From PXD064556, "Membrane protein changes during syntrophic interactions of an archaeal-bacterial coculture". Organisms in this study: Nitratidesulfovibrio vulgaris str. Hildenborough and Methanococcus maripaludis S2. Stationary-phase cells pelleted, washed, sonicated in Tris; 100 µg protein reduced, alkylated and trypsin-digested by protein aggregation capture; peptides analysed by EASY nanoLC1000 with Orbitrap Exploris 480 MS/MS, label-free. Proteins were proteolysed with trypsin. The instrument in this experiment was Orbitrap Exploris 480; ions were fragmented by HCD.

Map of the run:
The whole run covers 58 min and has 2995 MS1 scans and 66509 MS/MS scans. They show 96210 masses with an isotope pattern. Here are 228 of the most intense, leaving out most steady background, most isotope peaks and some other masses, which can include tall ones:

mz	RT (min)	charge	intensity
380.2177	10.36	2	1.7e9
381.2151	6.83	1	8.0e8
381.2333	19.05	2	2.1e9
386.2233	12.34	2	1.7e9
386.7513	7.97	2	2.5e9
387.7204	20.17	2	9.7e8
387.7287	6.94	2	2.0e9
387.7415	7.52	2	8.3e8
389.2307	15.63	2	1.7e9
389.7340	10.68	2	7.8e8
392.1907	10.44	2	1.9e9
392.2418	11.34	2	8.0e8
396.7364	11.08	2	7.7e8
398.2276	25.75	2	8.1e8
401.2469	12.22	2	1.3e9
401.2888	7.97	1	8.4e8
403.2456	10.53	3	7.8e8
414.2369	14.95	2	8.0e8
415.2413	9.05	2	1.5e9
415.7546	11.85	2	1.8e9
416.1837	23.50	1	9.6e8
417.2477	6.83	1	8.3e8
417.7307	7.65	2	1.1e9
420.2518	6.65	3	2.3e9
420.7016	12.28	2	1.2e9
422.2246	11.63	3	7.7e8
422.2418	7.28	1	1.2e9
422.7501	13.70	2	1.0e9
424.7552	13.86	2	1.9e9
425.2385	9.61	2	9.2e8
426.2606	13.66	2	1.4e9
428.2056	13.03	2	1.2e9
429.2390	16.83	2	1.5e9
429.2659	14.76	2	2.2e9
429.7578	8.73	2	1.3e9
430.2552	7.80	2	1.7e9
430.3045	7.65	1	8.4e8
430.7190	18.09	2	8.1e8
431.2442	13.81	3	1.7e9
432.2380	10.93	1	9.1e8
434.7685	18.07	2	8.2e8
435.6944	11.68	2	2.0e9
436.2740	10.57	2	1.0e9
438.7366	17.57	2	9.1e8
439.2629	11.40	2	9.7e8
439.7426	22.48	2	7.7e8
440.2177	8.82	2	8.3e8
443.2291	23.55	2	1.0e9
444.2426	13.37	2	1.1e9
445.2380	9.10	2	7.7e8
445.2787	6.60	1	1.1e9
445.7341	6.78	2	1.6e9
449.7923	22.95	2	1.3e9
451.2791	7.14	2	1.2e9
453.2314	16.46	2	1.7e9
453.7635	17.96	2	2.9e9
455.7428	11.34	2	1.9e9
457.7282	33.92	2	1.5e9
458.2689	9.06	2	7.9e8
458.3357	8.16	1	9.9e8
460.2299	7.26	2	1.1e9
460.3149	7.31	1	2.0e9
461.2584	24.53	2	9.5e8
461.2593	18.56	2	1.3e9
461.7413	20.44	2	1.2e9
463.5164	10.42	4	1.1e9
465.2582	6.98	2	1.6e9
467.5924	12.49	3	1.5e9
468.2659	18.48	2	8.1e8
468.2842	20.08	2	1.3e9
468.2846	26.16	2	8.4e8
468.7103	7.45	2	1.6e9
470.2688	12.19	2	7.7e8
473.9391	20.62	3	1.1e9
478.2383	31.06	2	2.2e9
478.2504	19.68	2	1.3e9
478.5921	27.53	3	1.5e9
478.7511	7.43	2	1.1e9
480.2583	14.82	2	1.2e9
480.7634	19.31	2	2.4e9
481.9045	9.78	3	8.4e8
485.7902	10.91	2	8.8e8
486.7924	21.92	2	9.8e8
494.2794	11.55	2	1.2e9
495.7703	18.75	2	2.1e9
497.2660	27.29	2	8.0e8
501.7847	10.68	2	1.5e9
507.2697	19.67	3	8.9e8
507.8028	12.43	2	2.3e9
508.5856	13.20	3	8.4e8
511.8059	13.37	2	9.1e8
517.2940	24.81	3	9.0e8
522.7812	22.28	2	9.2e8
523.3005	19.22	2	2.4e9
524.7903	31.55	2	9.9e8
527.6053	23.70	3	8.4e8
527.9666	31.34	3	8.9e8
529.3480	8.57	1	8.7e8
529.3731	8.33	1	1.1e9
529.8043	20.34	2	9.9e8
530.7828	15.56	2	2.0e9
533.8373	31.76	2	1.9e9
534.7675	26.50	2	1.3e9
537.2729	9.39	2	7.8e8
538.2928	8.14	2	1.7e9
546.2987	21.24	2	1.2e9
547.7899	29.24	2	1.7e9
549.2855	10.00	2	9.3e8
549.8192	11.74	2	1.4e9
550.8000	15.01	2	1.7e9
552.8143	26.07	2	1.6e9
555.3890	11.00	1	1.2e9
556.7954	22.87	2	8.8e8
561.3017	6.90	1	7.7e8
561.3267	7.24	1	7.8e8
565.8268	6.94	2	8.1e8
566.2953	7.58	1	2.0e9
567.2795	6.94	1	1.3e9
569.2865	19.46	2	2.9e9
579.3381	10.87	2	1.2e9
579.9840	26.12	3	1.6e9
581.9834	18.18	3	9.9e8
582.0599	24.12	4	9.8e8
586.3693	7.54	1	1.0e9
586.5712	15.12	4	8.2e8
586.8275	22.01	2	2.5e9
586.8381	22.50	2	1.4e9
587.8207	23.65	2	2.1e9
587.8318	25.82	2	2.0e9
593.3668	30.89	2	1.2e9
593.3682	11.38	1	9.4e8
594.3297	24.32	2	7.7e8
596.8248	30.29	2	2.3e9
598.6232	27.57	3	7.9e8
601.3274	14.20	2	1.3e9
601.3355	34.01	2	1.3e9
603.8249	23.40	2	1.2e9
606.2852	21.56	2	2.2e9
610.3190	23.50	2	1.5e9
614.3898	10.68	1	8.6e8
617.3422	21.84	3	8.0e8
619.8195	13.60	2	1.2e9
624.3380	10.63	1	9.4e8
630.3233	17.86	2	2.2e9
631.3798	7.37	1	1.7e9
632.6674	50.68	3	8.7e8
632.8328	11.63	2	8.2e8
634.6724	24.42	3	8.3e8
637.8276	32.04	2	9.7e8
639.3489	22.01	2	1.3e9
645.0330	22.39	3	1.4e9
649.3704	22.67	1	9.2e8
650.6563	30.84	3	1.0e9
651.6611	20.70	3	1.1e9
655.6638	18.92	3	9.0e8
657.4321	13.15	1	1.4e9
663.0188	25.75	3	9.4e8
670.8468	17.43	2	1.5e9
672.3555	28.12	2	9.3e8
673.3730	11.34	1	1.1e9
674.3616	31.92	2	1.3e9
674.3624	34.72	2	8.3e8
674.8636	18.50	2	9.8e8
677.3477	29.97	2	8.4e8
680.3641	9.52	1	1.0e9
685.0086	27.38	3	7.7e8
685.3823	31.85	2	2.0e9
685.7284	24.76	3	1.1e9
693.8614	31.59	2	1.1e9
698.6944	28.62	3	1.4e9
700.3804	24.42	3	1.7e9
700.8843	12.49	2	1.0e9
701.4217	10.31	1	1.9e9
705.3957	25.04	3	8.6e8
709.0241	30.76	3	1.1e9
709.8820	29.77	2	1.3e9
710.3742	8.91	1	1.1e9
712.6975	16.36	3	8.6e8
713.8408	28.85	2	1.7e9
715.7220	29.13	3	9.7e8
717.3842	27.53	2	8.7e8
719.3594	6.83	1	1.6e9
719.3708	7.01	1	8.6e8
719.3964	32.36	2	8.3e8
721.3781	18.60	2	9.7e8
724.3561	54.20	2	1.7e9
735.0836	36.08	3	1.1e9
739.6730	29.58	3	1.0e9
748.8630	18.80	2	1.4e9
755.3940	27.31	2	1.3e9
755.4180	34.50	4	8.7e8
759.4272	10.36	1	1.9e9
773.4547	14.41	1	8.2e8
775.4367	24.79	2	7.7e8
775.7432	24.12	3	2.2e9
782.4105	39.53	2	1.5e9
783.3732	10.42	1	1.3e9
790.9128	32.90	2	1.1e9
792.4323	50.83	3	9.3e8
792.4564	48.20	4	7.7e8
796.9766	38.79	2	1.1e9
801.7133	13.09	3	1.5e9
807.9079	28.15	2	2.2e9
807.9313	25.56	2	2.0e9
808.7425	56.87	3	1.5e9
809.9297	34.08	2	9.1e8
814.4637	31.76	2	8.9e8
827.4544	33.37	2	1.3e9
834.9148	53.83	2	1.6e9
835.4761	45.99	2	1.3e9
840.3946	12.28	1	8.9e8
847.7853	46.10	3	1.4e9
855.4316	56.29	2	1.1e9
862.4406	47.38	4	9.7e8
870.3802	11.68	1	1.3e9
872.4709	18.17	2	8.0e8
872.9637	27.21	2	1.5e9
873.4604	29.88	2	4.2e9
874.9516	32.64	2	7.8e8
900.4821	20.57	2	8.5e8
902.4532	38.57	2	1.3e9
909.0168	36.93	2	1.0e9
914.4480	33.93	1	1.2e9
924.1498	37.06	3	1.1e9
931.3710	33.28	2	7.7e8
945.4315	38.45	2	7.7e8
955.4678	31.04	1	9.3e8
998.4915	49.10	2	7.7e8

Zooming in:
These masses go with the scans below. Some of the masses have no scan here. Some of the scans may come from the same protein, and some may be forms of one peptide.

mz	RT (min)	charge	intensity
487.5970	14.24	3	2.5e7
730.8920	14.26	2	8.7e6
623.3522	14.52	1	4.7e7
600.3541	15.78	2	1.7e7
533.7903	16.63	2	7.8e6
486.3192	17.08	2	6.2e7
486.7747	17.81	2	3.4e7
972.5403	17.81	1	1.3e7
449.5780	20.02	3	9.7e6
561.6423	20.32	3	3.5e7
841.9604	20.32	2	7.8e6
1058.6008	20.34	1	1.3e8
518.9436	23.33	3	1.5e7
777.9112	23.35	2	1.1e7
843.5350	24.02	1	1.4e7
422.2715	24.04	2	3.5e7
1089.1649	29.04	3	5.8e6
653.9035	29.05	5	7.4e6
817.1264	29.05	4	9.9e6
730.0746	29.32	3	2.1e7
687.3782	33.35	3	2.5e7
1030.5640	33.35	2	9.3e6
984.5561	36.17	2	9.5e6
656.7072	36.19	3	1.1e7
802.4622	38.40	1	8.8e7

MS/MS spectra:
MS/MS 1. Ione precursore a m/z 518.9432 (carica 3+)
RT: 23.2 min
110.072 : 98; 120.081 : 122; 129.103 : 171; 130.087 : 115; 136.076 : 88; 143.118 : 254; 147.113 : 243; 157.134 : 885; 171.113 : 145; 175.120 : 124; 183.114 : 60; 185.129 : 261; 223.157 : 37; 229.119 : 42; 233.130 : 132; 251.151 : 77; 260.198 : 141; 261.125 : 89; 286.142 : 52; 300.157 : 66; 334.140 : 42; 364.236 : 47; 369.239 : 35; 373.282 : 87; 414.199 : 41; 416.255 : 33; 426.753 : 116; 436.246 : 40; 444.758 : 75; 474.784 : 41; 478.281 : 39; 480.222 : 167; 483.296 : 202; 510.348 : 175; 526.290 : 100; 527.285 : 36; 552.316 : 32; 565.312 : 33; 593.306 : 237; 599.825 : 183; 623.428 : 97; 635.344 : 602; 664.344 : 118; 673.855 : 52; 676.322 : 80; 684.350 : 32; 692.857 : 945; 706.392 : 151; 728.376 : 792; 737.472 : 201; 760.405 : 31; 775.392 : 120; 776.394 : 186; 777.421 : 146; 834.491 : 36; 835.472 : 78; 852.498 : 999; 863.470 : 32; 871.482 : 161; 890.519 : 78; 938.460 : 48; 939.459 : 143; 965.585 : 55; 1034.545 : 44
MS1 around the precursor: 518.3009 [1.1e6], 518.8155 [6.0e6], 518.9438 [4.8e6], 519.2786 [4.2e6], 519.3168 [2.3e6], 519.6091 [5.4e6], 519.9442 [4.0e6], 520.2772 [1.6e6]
Leading candidate: VADAFYPRPVTYR, confident, 98%
Interpreted peaks: 175.12 [y1 +R], 444.76 [y7++], 526.29 [y8++ +Y], 599.83 [y9++ +F], 692.86 [y11++ +DA], 728.38 [y12++ +A], 171.11 [b2 +VA], 286.14 [b3 +D], 871.48 [y7-NH3], 436.25 [y7-NH3++], 1034.55 [y8-NH3], 684.35 [y11-NH3++], 143.12 [a2], 334.14 [internal DAF], 120.08 [imm(F)], 136.08 [imm(Y)]
Likely interfering peptide: ALDNLHILK, 2+, precursor 518.82. Ions: 147.11 [y1], 185.13 [b2], 260.20 [y2], 300.16 [b3], 373.28 [y3], 414.20 [b4], 527.29 [b5], 623.43 [y5], 664.34 [b6], 737.47 [y6], 852.50 [y7], 890.52 [b8], 965.59 [y8]

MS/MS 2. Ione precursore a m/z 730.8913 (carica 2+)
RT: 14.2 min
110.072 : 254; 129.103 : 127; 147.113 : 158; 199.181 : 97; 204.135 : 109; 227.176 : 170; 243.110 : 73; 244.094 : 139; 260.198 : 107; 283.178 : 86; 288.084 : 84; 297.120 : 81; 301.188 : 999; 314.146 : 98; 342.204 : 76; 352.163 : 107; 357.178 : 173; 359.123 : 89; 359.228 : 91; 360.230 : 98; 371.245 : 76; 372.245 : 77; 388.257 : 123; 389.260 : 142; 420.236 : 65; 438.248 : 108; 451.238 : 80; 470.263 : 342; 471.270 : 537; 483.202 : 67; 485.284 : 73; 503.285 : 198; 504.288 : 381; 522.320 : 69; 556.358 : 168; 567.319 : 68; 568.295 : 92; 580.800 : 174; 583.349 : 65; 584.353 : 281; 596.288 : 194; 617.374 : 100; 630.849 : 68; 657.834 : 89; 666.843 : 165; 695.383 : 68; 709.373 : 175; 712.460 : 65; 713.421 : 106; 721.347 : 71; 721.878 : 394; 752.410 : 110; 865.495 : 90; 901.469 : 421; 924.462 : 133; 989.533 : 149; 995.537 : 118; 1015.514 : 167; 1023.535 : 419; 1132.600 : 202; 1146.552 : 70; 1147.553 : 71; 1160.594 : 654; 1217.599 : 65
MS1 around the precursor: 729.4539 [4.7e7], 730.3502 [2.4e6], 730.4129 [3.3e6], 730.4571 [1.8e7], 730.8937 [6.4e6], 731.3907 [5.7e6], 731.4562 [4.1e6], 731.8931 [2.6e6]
Leading candidate: AE[Methyl]HMILGTGVHPGK, leaning, 70%; else another sequence or form, doubtful, 30%
Interpreted peaks: 147.11 [y1 +K], 204.14 [y2 +G], 301.19 [y3 +P], 438.25 [y4 +H], 695.38 [y7 +TGV], 752.41 [y8 +G], 865.50 [y9 +L], 352.16 [b3 +AE[Methyl]H], 483.20 [b4 +M], 596.29 [b5 +I], 709.37 [b6 +L], 924.46 [b9 +GTG], 1023.54 [b10 +V], 1160.59 [b11 +H], 580.80 [b11++], 657.83 [b13++ +PG], 129.10 [y1-H2O], 283.18 [y3-H2O], 420.24 [y4-H2O], 568.30 [a5], 995.54 [a10], 1132.60 [a11], 199.18 [internal IL-CO], 227.18 [internal IL], 110.07 [imm(H)]

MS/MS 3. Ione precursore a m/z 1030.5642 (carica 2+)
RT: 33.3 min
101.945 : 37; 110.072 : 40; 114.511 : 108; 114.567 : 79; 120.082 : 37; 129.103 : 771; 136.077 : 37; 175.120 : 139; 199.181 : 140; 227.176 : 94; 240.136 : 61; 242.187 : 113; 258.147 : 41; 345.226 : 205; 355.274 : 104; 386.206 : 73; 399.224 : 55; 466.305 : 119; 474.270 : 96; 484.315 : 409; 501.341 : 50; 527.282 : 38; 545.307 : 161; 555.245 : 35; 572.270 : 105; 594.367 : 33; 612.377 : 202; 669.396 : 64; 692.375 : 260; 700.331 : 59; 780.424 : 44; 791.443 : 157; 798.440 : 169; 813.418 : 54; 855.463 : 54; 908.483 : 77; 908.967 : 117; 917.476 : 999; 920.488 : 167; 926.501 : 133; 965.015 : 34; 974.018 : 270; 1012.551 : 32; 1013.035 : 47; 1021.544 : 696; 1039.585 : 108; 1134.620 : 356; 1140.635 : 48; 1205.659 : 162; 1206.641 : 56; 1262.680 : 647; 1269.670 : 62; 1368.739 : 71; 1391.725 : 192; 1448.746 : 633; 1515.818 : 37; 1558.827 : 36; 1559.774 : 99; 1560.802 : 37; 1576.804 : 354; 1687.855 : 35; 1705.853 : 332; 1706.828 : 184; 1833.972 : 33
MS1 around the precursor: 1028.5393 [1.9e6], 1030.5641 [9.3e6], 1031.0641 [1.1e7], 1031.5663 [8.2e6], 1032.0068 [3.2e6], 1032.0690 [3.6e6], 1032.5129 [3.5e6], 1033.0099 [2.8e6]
Leading candidate: ILKEQGEGALTEVFAEGIR, confident, 99%
Interpreted peaks: 175.12 [y1 +R], 345.23 [y3 +GI], 474.27 [y4 +E], 545.31 [y5 +A], 692.38 [y6 +F], 791.44 [y7 +V], 920.49 [y8 +E], 1021.54 [y9 +T], 1134.62 [y10 +L], 1205.66 [y11 +A], 1262.68 [y12 +G], 1391.73 [y13 +E], 1448.75 [y14 +G], 1576.80 [y15 +Q], 1705.85 [y16 +E], 917.48 [y17++ +K], 974.02 [y18++ +L], 227.18 [b2 +IL], 355.27 [b3 +K], 484.32 [b4 +E], 612.38 [b5 +Q], 669.40 [b6 +G], 798.44 [b7 +E], 855.46 [b8 +G], 926.50 [b9 +A], 1039.59 [b10 +L], 1140.64 [b11 +T], 1269.67 [b12 +E], 1368.74 [b13 +V], 1515.82 [b14 +F], 1559.77 [y15-NH3], 908.97 [y17-NH3++], 965.02 [y18-H2O++], 466.31 [b4-H2O], 594.37 [b5-H2O], 780.42 [b7-H2O], 908.48 [b9-H2O], 199.18 [a2], 240.14 [internal KE-H2O], 242.19 [internal LK], 258.15 [internal KE], 386.21 [internal KEQ], 120.08 [imm(F)]

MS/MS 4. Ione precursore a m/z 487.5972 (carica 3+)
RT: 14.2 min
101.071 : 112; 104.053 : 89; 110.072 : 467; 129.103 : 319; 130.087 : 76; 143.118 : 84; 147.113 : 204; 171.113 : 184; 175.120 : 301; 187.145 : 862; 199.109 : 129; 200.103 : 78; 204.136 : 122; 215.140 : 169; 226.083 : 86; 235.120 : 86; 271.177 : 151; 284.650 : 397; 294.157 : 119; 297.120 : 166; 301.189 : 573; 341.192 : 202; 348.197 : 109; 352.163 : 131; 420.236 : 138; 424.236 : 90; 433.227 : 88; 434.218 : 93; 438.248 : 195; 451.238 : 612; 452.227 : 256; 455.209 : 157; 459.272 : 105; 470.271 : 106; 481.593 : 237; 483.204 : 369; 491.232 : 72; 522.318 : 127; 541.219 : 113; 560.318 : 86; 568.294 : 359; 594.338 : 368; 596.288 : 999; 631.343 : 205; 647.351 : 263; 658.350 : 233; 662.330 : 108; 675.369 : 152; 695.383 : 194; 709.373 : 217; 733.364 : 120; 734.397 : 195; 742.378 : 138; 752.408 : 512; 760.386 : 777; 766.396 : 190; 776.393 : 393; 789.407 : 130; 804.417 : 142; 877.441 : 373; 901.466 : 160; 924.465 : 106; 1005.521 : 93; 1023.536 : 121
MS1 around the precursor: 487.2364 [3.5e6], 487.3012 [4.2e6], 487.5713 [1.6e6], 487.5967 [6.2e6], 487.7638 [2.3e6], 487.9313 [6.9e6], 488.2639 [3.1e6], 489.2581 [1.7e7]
Leading candidate: AE[Methyl]HMILGTGVHPGK, fairly confident, 85%; else another sequence or form, doubtful, 15%
Interpreted peaks: 147.11 [y1 +K], 204.14 [y2 +G], 301.19 [y3 +P], 438.25 [y4 +H], 594.34 [y6 +GV], 695.38 [y7 +T], 348.20 [y7++], 752.41 [y8 +G], 352.16 [b3 +AE[Methyl]H], 483.20 [b4 +M], 596.29 [b5 +I], 709.37 [b6 +L], 766.40 [b7 +G], 924.47 [b9 +TG], 1023.54 [b10 +V], 129.10 [y1-H2O], 130.09 [y1-NH3], 420.24 [y4-H2O], 734.40 [y8-H2O], 1005.52 [b10-H2O], 455.21 [a4], 568.29 [a5], 481.59 [precursor-H2O+++], 294.16 [internal GVH], 104.05 [imm(M)], 110.07 [imm(H)]

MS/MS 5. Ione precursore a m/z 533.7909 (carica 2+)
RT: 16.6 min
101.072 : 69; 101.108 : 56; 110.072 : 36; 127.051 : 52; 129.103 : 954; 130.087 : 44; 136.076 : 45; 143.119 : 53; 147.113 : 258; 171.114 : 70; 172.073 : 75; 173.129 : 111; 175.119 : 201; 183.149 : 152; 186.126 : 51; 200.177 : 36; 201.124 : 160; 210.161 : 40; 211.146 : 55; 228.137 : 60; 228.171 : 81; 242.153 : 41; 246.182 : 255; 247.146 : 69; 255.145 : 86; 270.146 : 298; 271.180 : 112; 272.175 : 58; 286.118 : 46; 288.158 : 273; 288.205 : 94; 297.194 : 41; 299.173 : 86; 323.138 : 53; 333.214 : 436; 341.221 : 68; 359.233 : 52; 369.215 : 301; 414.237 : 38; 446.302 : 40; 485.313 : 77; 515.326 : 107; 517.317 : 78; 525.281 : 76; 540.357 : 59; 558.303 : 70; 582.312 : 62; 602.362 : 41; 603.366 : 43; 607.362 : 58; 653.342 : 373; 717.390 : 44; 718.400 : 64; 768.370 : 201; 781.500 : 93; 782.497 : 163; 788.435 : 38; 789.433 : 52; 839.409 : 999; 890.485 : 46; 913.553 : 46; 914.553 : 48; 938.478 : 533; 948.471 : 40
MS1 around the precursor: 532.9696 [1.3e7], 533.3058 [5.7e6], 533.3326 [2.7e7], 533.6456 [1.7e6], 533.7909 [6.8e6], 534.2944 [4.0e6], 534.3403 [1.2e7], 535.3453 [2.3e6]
Leading candidate: KVADAFYPR, confident, 99%
Interpreted peaks: 175.12 [y1 +R], 272.18 [y2 +P], 582.31 [y4 +FY], 653.34 [y5 +A], 768.37 [y6 +D], 839.41 [y7 +A], 938.48 [y8 +V], 228.17 [b2 +KV], 414.24 [b4 +AD], 255.15 [y2-NH3], 210.16 [b2-H2O], 211.15 [b2-NH3], 101.11 [a1], 200.18 [a2], 525.28 [precursor-NH3++], 136.08 [imm(Y)]

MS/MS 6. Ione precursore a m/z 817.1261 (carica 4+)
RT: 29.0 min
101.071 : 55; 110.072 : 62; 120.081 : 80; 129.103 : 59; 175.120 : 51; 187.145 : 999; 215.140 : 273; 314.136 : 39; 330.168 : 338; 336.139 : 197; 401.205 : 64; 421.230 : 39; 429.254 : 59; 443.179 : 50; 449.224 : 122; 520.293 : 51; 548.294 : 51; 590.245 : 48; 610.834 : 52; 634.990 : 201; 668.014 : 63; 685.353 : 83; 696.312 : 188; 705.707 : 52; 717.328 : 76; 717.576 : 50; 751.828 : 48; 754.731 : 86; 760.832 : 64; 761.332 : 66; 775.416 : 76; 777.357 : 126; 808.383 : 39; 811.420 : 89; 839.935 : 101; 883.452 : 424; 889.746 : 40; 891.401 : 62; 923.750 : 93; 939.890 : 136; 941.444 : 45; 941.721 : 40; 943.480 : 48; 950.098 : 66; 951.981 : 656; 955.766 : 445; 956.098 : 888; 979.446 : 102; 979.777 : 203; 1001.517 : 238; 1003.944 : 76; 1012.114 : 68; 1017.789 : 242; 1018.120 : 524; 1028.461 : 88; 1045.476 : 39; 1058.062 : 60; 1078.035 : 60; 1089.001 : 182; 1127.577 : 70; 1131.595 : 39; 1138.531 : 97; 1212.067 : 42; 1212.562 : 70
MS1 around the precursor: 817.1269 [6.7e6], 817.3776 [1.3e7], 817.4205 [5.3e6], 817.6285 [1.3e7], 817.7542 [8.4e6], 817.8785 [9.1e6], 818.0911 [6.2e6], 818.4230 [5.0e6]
Leading candidate: TLDAPTDEFVGLKGGEDEPHEHNPMMGWR, confident, 99%
Interpreted peaks: 175.12 [y1 +R], 777.36 [y6], 891.40 [y7 +N], 1028.46 [y8 +H], 696.31 [y11++ +PHE], 760.83 [y12++ +E], 939.89 [y16++], 1003.94 [y17++ +K], 1089.00 [y19++ +GL], 1138.53 [y20++ +V], 1212.07 [y21++ +F], 808.38 [y21+++], 955.77 [y25+++], 979.45 [y26+++ +A], 1017.79 [y27+++ +D], 215.14 [b2 +TL], 330.17 [b3 +D], 401.21 [b4 +A], 950.10 [b26+++], 751.83 [y12-H2O++], 685.35 [b13-H2O++], 187.15 [a2], 314.14 [internal PTD], 443.18 [internal PTDE], 590.25 [internal PTDEF], 110.07 [imm(H)], 120.08 [imm(F)], 761.33 [y12++ isotope], 956.10 [y25+++ isotope], 979.78 [y26+++ isotope], 1018.12 [y27+++ isotope], 1212.56 [y21++ isotope]

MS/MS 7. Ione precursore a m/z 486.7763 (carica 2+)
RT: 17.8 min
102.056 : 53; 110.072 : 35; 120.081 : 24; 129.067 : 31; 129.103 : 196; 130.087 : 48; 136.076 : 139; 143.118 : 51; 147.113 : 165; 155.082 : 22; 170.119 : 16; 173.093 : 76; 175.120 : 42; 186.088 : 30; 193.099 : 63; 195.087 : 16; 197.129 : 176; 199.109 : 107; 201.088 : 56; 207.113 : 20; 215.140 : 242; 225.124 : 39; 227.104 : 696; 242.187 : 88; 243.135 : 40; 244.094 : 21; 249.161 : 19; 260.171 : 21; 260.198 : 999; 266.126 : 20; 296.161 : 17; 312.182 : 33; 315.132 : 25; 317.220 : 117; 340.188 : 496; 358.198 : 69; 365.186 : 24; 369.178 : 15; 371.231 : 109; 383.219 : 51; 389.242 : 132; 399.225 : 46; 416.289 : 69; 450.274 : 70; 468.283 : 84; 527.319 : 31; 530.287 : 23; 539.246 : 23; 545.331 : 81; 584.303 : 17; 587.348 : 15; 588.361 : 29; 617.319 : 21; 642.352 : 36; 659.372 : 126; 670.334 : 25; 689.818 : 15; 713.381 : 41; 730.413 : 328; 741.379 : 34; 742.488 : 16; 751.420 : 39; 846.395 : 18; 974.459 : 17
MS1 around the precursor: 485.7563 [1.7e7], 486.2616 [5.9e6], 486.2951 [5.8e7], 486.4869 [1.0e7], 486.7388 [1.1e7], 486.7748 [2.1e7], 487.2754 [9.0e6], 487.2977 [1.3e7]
Leading candidate: EIANEVGLK, confident, 99%
Interpreted peaks: 147.11 [y1 +K], 260.20 [y2 +L], 317.22 [y3 +G], 416.29 [y4 +V], 545.33 [y5 +E], 659.37 [y6 +N], 730.41 [y7 +A], 243.14 [b2 +EI], 129.10 [y1-H2O], 130.09 [y1-NH3], 242.19 [y2-H2O], 527.32 [y5-H2O], 642.35 [y6-NH3], 713.38 [y7-NH3], 225.12 [b2-H2O], 296.16 [b3-H2O], 539.25 [b5-H2O], 102.06 [a1], 215.14 [a2], 186.09 [internal AN], 244.09 [internal NE], 315.13 [internal ANE], 399.23 [internal EVGL]

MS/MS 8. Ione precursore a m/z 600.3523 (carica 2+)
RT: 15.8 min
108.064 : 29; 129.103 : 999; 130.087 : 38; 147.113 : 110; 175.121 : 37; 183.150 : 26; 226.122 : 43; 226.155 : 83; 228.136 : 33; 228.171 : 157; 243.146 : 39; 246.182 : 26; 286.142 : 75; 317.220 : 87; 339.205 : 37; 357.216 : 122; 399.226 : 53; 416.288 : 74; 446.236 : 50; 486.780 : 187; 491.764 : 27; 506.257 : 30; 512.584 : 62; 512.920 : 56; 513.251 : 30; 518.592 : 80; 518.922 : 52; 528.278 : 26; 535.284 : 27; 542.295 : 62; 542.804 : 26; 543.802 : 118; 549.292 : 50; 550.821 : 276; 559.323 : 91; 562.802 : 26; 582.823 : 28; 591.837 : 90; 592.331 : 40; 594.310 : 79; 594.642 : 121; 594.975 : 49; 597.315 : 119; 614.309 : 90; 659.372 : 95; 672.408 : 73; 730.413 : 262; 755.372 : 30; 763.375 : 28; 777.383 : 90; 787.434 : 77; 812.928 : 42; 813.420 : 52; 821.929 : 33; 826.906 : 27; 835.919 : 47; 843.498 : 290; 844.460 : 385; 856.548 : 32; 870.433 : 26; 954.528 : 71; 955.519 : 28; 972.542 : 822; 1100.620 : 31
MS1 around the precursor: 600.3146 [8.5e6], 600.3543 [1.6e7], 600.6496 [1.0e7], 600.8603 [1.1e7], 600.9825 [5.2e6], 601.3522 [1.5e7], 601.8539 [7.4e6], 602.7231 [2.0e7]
Against scan 7, the neutral mass is about 227.15 Da heavier. Recurring here: that scan's y1, y3, y4, y6 and y7.
Leading candidate: VKEIANEVGLK, fairly confident, 90%
Interpreted peaks: 147.11 [y1 +K], 317.22 [y3 +GL], 416.29 [y4 +V], 659.37 [y6 +NE], 730.41 [y7 +A], 843.50 [y8 +I], 972.54 [y9 +E], 486.78 [y9++], 550.82 [y10++ +K], 228.17 [b2 +VK], 357.22 [b3 +E], 129.10 [y1-H2O], 130.09 [y1-NH3], 954.53 [y9-H2O], 955.52 [y9-NH3], 339.21 [b3-H2O], 591.84 [precursor-NH3++], 286.14 [internal EVG], 399.23 [internal EVGL]
Likely interfering peptide: INKGDILAAER, 2+, precursor 600.34. Ions: 175.12 [y1], 228.14 [b2], 446.24 [y4], 528.28 [b5], 559.32 [y5], 672.41 [y6], 787.43 [y7], 844.46 [y8]

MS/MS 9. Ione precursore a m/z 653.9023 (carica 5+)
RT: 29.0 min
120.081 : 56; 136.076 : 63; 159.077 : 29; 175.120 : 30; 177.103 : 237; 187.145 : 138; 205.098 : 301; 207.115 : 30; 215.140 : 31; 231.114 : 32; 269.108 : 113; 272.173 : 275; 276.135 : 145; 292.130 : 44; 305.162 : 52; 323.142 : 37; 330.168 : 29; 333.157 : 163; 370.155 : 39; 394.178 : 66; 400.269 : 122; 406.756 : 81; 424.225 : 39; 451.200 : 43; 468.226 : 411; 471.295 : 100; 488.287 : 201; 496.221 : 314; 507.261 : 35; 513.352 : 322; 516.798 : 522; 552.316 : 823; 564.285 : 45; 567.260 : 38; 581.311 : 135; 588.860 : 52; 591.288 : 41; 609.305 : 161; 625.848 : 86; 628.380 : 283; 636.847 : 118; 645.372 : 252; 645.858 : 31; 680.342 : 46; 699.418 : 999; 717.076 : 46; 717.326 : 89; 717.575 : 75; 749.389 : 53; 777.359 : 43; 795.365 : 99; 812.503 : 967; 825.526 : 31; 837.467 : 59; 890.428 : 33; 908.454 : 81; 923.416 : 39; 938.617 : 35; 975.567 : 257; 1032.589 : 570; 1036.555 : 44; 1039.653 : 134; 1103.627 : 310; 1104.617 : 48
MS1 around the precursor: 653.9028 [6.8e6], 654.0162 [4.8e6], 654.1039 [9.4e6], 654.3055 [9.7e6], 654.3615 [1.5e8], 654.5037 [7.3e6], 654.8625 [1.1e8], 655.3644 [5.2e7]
The same neutral mass as scan 6, at another charge and at about the same time. Recurring here: that scan's b2, b3, y1 and y6.
Leading candidate: TLDAPTDEFVGLKGGEDEPHEHNPMMGWR, tentative, 60%; else another sequence or form, tentative, 40%
Interpreted peaks: 175.12 [y1 +R], 777.36 [y6], 923.42 [y24+++], 215.14 [b2 +TL], 330.17 [b3 +D], 187.15 [a2], 120.08 [imm(F)]
Likely interfering peptide: GFAGYIADLKPR, 2+, precursor 654.36. Ions: 205.10 [b2], 272.17 [y2], 276.14 [b3], 333.16 [b4], 400.27 [y3], 496.22 [b5], 513.35 [y4], 609.31 [b6], 628.38 [y5], 680.34 [b7], 699.42 [y6], 812.50 [y7], 908.45 [b9], 975.57 [y8], 1032.59 [y9], 1036.56 [b10], 1103.63 [y10]

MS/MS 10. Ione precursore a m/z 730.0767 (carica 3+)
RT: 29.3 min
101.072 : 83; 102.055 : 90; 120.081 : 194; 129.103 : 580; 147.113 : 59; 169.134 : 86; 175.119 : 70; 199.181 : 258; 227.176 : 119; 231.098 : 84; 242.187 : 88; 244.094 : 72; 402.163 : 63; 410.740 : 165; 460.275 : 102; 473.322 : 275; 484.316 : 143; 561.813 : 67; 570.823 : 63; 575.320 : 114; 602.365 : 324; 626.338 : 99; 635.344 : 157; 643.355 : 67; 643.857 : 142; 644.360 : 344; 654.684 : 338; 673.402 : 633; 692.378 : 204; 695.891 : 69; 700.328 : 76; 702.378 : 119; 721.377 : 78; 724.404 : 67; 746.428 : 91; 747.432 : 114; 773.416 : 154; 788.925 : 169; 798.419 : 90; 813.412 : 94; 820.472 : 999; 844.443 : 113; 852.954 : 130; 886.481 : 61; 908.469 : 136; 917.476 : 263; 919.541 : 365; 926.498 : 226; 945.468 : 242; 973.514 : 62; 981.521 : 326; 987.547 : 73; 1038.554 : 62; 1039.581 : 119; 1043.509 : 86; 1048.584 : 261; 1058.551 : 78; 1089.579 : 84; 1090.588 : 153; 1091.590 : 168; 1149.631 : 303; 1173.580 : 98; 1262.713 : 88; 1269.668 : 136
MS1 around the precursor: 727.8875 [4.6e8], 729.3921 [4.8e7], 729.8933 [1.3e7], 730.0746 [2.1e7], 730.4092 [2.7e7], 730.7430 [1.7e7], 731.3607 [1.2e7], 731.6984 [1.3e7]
Against scan 3, the neutral mass is about 128.09 Da heavier. Shared peaks include that scan's b2, b4, b9, b10 and b12. Shifted by that mass: scan 3's y3 to 473.32 (y4 here), y4 to 602.37 (y5 here), y5 to 673.40 (y6 here), y6 to 820.47 (y7 here), y7 to 919.54 (y8 here).
Leading candidate: ILKEQGEGALTEVFAEGIRK, confident, 99%
Interpreted peaks: 147.11 [y1 +K], 473.32 [y4 +GIR], 602.37 [y5 +E], 673.40 [y6 +A], 820.47 [y7 +F], 410.74 [y7++], 919.54 [y8 +V], 460.28 [y8++], 1048.58 [y9 +E], 1149.63 [y10 +T], 575.32 [y10++], 1262.71 [y11 +L], 695.89 [y13++ +GA], 788.93 [y15++ +GE], 852.95 [y16++ +Q], 917.48 [y17++ +E], 981.52 [y18++ +K], 654.68 [y18+++], 692.38 [y19+++ +L], 227.18 [b2 +IL], 484.32 [b4 +KE], 926.50 [b9], 1039.58 [b10 +L], 570.82 [b11++ +T], 1269.67 [b12 +E], 635.34 [b12++], 129.10 [y1-H2O], 844.44 [y16-NH3++], 169.13 [b3-H2O++], 561.81 [b11-H2O++], 626.34 [b12-H2O++], 199.18 [a2], 724.40 [precursor-NH3+++], 231.10 [internal TE], 242.19 [internal LK], 244.09 [internal GEG], 101.07 [imm(Q)], 102.06 [imm(E)], 120.08 [imm(F)]

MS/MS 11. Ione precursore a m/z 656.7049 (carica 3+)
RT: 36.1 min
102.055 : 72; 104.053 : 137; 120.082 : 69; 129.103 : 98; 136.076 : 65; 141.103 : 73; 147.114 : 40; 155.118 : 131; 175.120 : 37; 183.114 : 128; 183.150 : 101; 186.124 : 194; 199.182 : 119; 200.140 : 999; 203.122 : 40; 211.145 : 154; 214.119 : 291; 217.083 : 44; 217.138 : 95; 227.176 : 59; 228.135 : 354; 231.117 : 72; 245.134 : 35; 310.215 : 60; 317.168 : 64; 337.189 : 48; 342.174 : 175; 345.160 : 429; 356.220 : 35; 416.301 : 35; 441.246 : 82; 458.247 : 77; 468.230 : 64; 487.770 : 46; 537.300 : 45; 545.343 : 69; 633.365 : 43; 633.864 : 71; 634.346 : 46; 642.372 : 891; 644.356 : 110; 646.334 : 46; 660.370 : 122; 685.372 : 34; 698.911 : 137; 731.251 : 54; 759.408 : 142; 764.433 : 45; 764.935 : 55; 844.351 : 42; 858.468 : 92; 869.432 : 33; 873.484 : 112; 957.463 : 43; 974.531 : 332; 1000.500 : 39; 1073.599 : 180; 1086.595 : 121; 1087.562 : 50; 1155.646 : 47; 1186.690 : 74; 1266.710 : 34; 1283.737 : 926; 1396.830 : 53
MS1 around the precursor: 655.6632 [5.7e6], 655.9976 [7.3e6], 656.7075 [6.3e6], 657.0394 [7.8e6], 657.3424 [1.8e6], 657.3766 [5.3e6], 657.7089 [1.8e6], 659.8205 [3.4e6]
Leading candidate: NINVMIPLVTNVDEIRK, confident, 99%
Interpreted peaks: 147.11 [y1 +K], 416.30 [y3 +IR], 545.34 [y4 +E], 660.37 [y5 +D], 873.48 [y7 +NV], 974.53 [y8 +T], 487.77 [y8++], 1073.60 [y9 +V], 537.30 [y9++], 1186.69 [y10 +L], 1283.74 [y11 +P], 642.37 [y11++], 1396.83 [y12 +I], 698.91 [y12++], 764.43 [y13++ +M], 228.14 [b2 +NI], 342.17 [b3 +N], 441.25 [b4 +V], 685.37 [b6 +MI], 129.10 [y1-H2O], 1266.71 [y11-NH3], 633.37 [y11-H2O++], 633.86 [y11-NH3++], 200.14 [a2], 183.15 [internal IP-CO], 186.12 [internal NV-CO], 203.12 [internal VM-CO], 211.15 [internal IP], 214.12 [internal NV], 217.14 [internal MI-CO], 231.12 [internal VM], 245.13 [internal MI], 310.22 [internal PLV], 345.16 [internal NVM], 458.25 [internal INVM], 102.06 [imm(E)], 104.05 [imm(M)], 764.94 [y13++ isotope]

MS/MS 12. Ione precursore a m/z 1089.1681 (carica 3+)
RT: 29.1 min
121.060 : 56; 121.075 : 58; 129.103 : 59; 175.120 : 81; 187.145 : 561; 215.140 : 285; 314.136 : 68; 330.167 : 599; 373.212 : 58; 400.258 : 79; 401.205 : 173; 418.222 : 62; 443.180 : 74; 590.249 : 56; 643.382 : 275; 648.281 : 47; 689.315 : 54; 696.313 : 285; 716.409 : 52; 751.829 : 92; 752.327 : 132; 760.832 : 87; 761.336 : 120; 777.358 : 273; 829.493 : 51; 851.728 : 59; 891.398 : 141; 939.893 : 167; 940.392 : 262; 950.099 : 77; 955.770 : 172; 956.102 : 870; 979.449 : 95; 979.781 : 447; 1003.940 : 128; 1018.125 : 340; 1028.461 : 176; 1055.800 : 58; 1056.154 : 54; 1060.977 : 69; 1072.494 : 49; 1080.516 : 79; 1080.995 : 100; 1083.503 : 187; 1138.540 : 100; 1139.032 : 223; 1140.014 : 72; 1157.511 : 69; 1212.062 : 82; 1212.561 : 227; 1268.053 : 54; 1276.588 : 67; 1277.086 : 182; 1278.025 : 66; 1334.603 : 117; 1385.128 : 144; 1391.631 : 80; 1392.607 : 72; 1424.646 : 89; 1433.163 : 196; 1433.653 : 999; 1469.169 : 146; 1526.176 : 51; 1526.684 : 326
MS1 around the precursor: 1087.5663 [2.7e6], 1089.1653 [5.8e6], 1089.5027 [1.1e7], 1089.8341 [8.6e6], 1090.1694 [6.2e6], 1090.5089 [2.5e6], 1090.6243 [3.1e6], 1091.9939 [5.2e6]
The same neutral mass as scan 6, at another charge and at about the same time. Shared peaks include scan 6's y7, y8, y11++, y12++, y16++, y17++, y21++ and y26+++.
Leading candidate: TLDAPTDEFVGLKGGEDEPHEHNPMMGWR, confident, 99%
Interpreted peaks: 175.12 [y1 +R], 418.22 [y3 +GW], 777.36 [y6 +PMM], 891.40 [y7 +N], 1028.46 [y8 +H], 1157.51 [y9 +E], 1391.63 [y11 +PH], 696.31 [y11++], 760.83 [y12++ +E], 939.89 [y16++], 1003.94 [y17++ +K], 1212.06 [y21++], 1276.59 [y22++ +E], 1433.16 [y25++ +PTD], 979.45 [y26+++ +A], 1526.18 [y27++ +D], 215.14 [b2 +TL], 330.17 [b3 +D], 401.21 [b4 +A], 1424.65 [b26++], 751.83 [y12-H2O++], 752.33 [y12-NH3++], 187.15 [a2], 373.21 [a4], 1083.50 [precursor-NH3+++], 314.14 [internal PTD], 443.18 [internal PTDE], 590.25 [internal PTDEF], 689.32 [internal PTDEFV], 761.34 [y12++ isotope], 940.39 [y16++ isotope], 1212.56 [y21++ isotope], 1277.09 [y22++ isotope]

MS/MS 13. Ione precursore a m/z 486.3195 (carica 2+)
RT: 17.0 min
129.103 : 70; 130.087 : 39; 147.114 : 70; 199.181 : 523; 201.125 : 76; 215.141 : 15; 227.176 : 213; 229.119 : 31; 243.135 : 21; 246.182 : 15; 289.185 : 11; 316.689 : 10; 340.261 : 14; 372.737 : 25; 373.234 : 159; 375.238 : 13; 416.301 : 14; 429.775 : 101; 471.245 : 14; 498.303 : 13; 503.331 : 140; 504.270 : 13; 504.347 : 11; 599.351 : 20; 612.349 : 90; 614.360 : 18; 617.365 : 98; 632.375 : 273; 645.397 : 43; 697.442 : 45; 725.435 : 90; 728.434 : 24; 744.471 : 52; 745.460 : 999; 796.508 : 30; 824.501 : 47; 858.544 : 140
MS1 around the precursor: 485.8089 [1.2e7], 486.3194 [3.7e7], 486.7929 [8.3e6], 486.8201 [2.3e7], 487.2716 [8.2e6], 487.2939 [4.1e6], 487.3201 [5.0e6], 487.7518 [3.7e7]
Leading candidate: IILESIRK, confident, 99%
Interpreted peaks: 147.11 [y1 +K], 416.30 [y3 +IR], 503.33 [y4 +S], 632.38 [y5 +E], 316.69 [y5++], 745.46 [y6 +L], 373.23 [y6++], 858.54 [y7 +I], 429.78 [y7++], 227.18 [b2 +II], 340.26 [b3 +L], 129.10 [y1-H2O], 130.09 [y1-NH3], 614.36 [y5-H2O], 728.43 [y6-NH3], 199.18 [a2], 201.13 [internal SI], 215.14 [internal LE-CO], 243.14 [internal LE]

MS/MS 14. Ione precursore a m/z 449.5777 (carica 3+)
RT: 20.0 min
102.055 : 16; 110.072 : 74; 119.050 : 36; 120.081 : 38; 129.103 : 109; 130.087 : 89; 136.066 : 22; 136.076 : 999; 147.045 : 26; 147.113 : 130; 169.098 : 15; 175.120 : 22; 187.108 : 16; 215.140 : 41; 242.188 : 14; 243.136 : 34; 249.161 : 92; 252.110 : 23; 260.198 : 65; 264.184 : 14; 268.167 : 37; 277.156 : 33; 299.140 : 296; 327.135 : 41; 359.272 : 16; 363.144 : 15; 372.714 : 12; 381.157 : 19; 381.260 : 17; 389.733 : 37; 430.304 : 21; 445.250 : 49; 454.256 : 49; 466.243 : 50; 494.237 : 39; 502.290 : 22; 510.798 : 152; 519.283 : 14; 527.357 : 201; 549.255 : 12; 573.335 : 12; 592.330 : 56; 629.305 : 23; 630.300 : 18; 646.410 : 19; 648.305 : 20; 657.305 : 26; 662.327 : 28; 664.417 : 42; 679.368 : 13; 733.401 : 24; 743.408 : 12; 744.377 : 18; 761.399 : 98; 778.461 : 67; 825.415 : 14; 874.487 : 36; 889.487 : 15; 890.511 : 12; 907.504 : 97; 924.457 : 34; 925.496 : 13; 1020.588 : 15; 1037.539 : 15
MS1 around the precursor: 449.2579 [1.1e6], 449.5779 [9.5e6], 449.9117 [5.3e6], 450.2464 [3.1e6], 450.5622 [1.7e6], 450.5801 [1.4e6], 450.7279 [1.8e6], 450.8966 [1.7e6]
Leading candidate: YYLENHPAVLK, confident, 99%
Interpreted peaks: 147.11 [y1 +K], 260.20 [y2 +L], 430.30 [y4 +AV], 527.36 [y5 +P], 264.18 [y5++], 664.42 [y6 +H], 778.46 [y7 +N], 389.73 [y7++], 907.50 [y8 +E], 454.26 [y8++], 1020.59 [y9 +L], 510.80 [y9++], 592.33 [y10++ +Y], 327.14 [b2 +YY], 129.10 [y1-H2O], 130.09 [y1-NH3], 242.19 [y2-H2O], 889.49 [y8-H2O], 445.25 [y8-H2O++], 299.14 [a2], 169.10 [internal PA], 215.14 [internal LE-CO], 243.14 [internal LE], 249.16 [internal YL-CO], 252.11 [internal NH], 268.17 [internal PAV], 277.16 [internal YL], 494.24 [internal LENH], 102.06 [imm(E)], 110.07 [imm(H)], 136.08 [imm(Y)]

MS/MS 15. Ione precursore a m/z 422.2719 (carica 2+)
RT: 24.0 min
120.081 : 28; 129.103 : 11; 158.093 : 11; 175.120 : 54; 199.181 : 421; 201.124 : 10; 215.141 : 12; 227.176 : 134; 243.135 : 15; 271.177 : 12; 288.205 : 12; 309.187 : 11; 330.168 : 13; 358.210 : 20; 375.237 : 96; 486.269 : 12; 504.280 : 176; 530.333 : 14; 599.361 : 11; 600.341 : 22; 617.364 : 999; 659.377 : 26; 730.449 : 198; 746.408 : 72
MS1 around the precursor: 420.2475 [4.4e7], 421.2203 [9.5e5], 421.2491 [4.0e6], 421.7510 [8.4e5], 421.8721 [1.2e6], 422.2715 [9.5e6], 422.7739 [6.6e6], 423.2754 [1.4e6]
Compared with scan 13, the neutral mass is about 128.10 Da lighter. Shared peaks include scan 13's b2. Shifted by that mass, divided by the ion's charge: that scan's y3 to 288.21 (y2 here), y4 to 375.24 (y3 here), y5 to 504.28 (y4 here), y6 to 617.36 (y5 here), y6++ to 309.19 (y5++ here).
Leading candidate: IILESIR, confident, 98%
Interpreted peaks: 175.12 [y1 +R], 288.21 [y2 +I], 375.24 [y3 +S], 504.28 [y4 +E], 617.36 [y5 +L], 309.19 [y5++], 730.45 [y6 +I], 227.18 [b2 +II], 158.09 [y1-NH3], 271.18 [y2-NH3], 358.21 [y3-NH3], 486.27 [y4-H2O], 600.34 [y5-NH3], 199.18 [a2], 201.12 [internal SI], 215.14 [internal LE-CO], 243.14 [internal LE], 330.17 [internal LES]

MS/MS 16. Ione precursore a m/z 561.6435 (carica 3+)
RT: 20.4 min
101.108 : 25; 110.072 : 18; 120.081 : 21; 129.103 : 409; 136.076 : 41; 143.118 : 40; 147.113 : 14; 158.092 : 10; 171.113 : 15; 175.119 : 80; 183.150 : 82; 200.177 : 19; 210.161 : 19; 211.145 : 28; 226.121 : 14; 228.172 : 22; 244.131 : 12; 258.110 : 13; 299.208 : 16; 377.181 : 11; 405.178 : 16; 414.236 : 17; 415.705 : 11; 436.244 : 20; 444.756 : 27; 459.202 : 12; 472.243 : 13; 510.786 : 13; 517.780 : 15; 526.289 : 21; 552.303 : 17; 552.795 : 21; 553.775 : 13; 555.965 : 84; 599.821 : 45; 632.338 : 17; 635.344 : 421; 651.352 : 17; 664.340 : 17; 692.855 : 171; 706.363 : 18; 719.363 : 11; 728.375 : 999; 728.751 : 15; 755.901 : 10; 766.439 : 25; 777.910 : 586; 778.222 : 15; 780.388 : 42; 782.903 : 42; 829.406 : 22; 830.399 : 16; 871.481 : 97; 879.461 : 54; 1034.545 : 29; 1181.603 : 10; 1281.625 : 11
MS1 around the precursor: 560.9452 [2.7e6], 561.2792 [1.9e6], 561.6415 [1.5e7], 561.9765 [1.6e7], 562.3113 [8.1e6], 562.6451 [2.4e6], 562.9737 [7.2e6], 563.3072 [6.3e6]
Relative to scan 1, this peptide measures about 128.10 Da heavier. Shared peaks include that scan's y1, y7++, y8++, y9++, y11++ and y12++. Moved by the same mass: scan 1's b2 to 299.21 (b3 here), b3 to 414.24 (b4 here).
Leading candidate: KVADAFYPRPVTYR, confident, 99%
Interpreted peaks: 175.12 [y1 +R], 635.34 [y5], 444.76 [y7++ +PR], 526.29 [y8++ +Y], 599.82 [y9++ +F], 692.86 [y11++ +DA], 728.38 [y12++ +A], 777.91 [y13++ +V], 228.17 [b2 +KV], 299.21 [b3 +A], 414.24 [b4 +D], 632.34 [b6 +AF], 158.09 [y1-NH3], 871.48 [y7-NH3], 436.24 [y7-NH3++], 1034.55 [y8-NH3], 517.78 [y8-NH3++], 1181.60 [y9-NH3], 719.36 [y12-H2O++], 210.16 [b2-H2O], 211.15 [b2-NH3], 101.11 [a1], 200.18 [a2], 555.97 [precursor-NH3+++], 143.12 [internal VA-CO], 171.11 [internal VA], 258.11 [internal ADA], 405.18 [internal ADAF], 120.08 [imm(F)], 136.08 [imm(Y)]

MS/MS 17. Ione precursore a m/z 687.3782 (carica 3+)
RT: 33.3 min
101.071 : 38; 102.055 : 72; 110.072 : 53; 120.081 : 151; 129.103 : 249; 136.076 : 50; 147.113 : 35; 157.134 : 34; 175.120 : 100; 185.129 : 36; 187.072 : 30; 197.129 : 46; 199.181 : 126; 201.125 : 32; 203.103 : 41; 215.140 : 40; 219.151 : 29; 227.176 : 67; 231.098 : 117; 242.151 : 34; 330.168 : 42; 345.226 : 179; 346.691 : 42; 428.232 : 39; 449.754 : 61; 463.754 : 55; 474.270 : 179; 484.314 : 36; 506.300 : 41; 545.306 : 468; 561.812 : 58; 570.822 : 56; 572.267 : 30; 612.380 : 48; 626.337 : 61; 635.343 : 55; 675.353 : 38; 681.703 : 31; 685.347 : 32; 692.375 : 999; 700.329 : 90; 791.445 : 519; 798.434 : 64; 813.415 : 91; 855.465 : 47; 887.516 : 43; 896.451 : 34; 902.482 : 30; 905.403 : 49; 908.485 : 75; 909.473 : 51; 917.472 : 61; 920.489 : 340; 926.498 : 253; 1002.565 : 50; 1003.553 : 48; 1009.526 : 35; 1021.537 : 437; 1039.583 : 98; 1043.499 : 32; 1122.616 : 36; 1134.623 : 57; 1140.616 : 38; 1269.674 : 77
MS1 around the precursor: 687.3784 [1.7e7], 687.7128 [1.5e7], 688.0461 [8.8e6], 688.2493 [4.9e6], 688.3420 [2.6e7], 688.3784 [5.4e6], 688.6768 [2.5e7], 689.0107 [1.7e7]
Same neutral mass as scan 3, in a different charge state and at about the same time. The peaks in common include scan 3's y4, y5, y6, y7, y8, y9, y10 and y17++.
Leading candidate: ILKEQGEGALTEVFAEGIR, confident, 99%
Interpreted peaks: 175.12 [y1 +R], 345.23 [y3 +GI], 474.27 [y4 +E], 545.31 [y5 +A], 692.38 [y6 +F], 346.69 [y6++], 791.45 [y7 +V], 920.49 [y8 +E], 1021.54 [y9 +T], 1134.62 [y10 +L], 917.47 [y17++], 227.18 [b2 +IL], 484.31 [b4 +KE], 612.38 [b5 +Q], 798.43 [b7 +GE], 855.47 [b8 +G], 428.23 [b8++], 926.50 [b9 +A], 463.75 [b9++], 1039.58 [b10 +L], 570.82 [b11++ +T], 1269.67 [b12 +E], 635.34 [b12++], 675.35 [y6-NH3], 902.48 [y8-H2O], 908.49 [b9-H2O], 909.47 [b9-NH3], 1122.62 [b11-H2O], 561.81 [b11-H2O++], 626.34 [b12-H2O++], 199.18 [a2], 681.70 [precursor-NH3+++], 157.13 [internal AL-CO], 185.13 [internal AL], 187.07 [internal GE], 197.13 [internal LT-H2O], 203.10 [internal TE-CO], 215.14 [internal LT], 231.10 [internal TE], 242.15 [internal GAL], 330.17 [internal TEV], 101.07 [imm(Q)], 102.06 [imm(E)], 120.08 [imm(F)]

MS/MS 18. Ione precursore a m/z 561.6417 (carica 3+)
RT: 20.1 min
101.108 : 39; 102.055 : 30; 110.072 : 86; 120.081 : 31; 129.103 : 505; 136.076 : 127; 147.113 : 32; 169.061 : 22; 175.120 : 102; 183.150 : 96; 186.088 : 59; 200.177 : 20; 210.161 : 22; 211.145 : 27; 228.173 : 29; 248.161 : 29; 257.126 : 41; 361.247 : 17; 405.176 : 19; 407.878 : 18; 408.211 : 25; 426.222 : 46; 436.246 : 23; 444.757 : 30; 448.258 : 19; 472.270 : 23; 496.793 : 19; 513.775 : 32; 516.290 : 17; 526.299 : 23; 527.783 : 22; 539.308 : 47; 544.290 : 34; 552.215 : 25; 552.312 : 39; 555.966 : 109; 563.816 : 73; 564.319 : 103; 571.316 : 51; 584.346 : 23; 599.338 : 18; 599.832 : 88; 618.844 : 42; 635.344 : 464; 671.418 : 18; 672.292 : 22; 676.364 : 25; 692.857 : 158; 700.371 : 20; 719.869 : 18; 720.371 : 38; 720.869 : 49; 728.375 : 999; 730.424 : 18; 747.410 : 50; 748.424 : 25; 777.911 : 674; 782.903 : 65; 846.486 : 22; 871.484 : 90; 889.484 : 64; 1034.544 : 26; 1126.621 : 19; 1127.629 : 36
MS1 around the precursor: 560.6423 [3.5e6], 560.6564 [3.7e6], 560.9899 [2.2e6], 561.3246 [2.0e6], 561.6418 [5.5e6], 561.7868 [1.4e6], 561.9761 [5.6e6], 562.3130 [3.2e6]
The same precursor as scan 16 and at about the same time. The peaks in common include scan 16's b2, y1, y7++, y11++, y12++ and y13++.
Leading candidate: KVADAFYPRPVTYR, confident, 98%
Interpreted peaks: 175.12 [y1 +R], 444.76 [y7++], 692.86 [y11++], 728.38 [y12++ +A], 777.91 [y13++ +V], 228.17 [b2 +KV], 871.48 [y7-NH3], 436.25 [y7-NH3++], 1034.54 [y8-NH3], 719.87 [y12-NH3++], 210.16 [b2-H2O], 211.15 [b2-NH3], 101.11 [a1], 200.18 [a2], 555.97 [precursor-NH3+++], 405.18 [internal ADAF], 120.08 [imm(F)], 136.08 [imm(Y)]

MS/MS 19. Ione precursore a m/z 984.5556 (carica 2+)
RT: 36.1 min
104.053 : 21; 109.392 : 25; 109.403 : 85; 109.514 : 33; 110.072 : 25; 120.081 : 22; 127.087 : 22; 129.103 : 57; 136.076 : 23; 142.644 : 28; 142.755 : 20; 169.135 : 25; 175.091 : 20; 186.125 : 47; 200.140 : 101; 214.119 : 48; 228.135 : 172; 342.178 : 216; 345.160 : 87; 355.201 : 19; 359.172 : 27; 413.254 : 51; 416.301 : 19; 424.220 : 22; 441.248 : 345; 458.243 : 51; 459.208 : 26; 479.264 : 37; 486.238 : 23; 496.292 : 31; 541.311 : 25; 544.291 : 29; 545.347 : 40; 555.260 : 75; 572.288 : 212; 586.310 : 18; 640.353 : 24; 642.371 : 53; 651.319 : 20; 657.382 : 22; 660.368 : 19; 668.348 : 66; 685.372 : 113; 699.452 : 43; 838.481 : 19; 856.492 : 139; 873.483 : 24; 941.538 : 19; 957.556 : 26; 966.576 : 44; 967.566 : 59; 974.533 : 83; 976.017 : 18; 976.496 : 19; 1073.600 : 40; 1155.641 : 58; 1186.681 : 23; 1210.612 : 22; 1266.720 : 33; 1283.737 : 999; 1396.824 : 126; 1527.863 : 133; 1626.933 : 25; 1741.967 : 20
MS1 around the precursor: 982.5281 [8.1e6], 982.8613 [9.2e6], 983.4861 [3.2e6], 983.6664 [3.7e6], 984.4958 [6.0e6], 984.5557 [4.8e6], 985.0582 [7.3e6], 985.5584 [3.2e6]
Same neutral mass as scan 11, in a different charge state and at about the same time. The peaks in common include that scan's y5, y7, y8, y9, y10, y11, y11++ and y12.
Leading candidate: NINVMIPLVTNVDEIRK, confident, 99%
Interpreted peaks: 416.30 [y3 +IRK], 545.35 [y4 +E], 660.37 [y5 +D], 873.48 [y7 +NV], 974.53 [y8 +T], 1073.60 [y9 +V], 1186.68 [y10 +L], 1283.74 [y11 +P], 642.37 [y11++], 1396.82 [y12 +I], 1527.86 [y13 +M], 1626.93 [y14 +V], 228.14 [b2 +NI], 342.18 [b3 +N], 441.25 [b4 +V], 572.29 [b5 +M], 685.37 [b6 +I], 129.10 [y1-H2O], 1266.72 [y11-NH3], 424.22 [b4-NH3], 555.26 [b5-NH3], 668.35 [b6-NH3], 200.14 [a2], 413.25 [a4], 544.29 [a5], 657.38 [a6], 186.13 [internal NV-CO], 214.12 [internal NV], 345.16 [internal NVM], 458.24 [internal INVM], 104.05 [imm(M)]

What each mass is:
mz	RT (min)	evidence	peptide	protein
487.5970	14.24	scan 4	AE[Methyl]HMILGTGVHPGK	ppsA
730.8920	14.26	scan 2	AE[Methyl]HMILGTGVHPGK (uncertain)	ppsA, if the peptide is right
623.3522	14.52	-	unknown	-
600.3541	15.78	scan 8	VKEIANEVGLK	ppsA
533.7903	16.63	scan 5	KVADAFYPR	ppsA
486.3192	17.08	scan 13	IILESIRK	ppsA
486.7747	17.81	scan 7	EIANEVGLK	ppsA
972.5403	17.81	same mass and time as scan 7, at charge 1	EIANEVGLK	ppsA
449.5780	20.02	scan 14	YYLENHPAVLK	ppsA
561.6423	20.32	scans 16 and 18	KVADAFYPRPVTYR	ppsA
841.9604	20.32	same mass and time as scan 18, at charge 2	KVADAFYPRPVTYR	ppsA
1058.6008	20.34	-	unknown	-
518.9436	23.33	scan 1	VADAFYPRPVTYR	ppsA
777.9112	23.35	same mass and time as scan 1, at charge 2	VADAFYPRPVTYR	ppsA
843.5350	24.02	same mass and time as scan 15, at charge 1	IILESIR	ppsA
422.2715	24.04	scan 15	IILESIR	ppsA
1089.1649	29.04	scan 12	TLDAPTDEFVGLKGGEDEPHEHNPMMGWR	ppsA
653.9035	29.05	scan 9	TLDAPTDEFVGLKGGEDEPHEHNPMMGWR (uncertain)	ppsA, if the peptide is right
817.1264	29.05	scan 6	TLDAPTDEFVGLKGGEDEPHEHNPMMGWR	ppsA
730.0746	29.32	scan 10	ILKEQGEGALTEVFAEGIRK	ppsA
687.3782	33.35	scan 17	ILKEQGEGALTEVFAEGIR	ppsA
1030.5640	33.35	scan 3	ILKEQGEGALTEVFAEGIR	ppsA
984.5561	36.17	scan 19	NINVMIPLVTNVDEIRK	ppsA
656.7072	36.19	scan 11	NINVMIPLVTNVDEIRK	ppsA
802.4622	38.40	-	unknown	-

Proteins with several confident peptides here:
- Scans 1, 3, 4, 5, 6, 7, 8, 10, 11, 12, 13, 14, 15, 16, 17, 18 and 19: 13 peptides of Phosphoenolpyruvate synthase (ppsA, Q6LY97, Methanococcus maripaludis). These scans cover residues 492-567, 596-623, 678-688 and 749-756 of its 758 residues. Scans 2 and 9 may belong here too.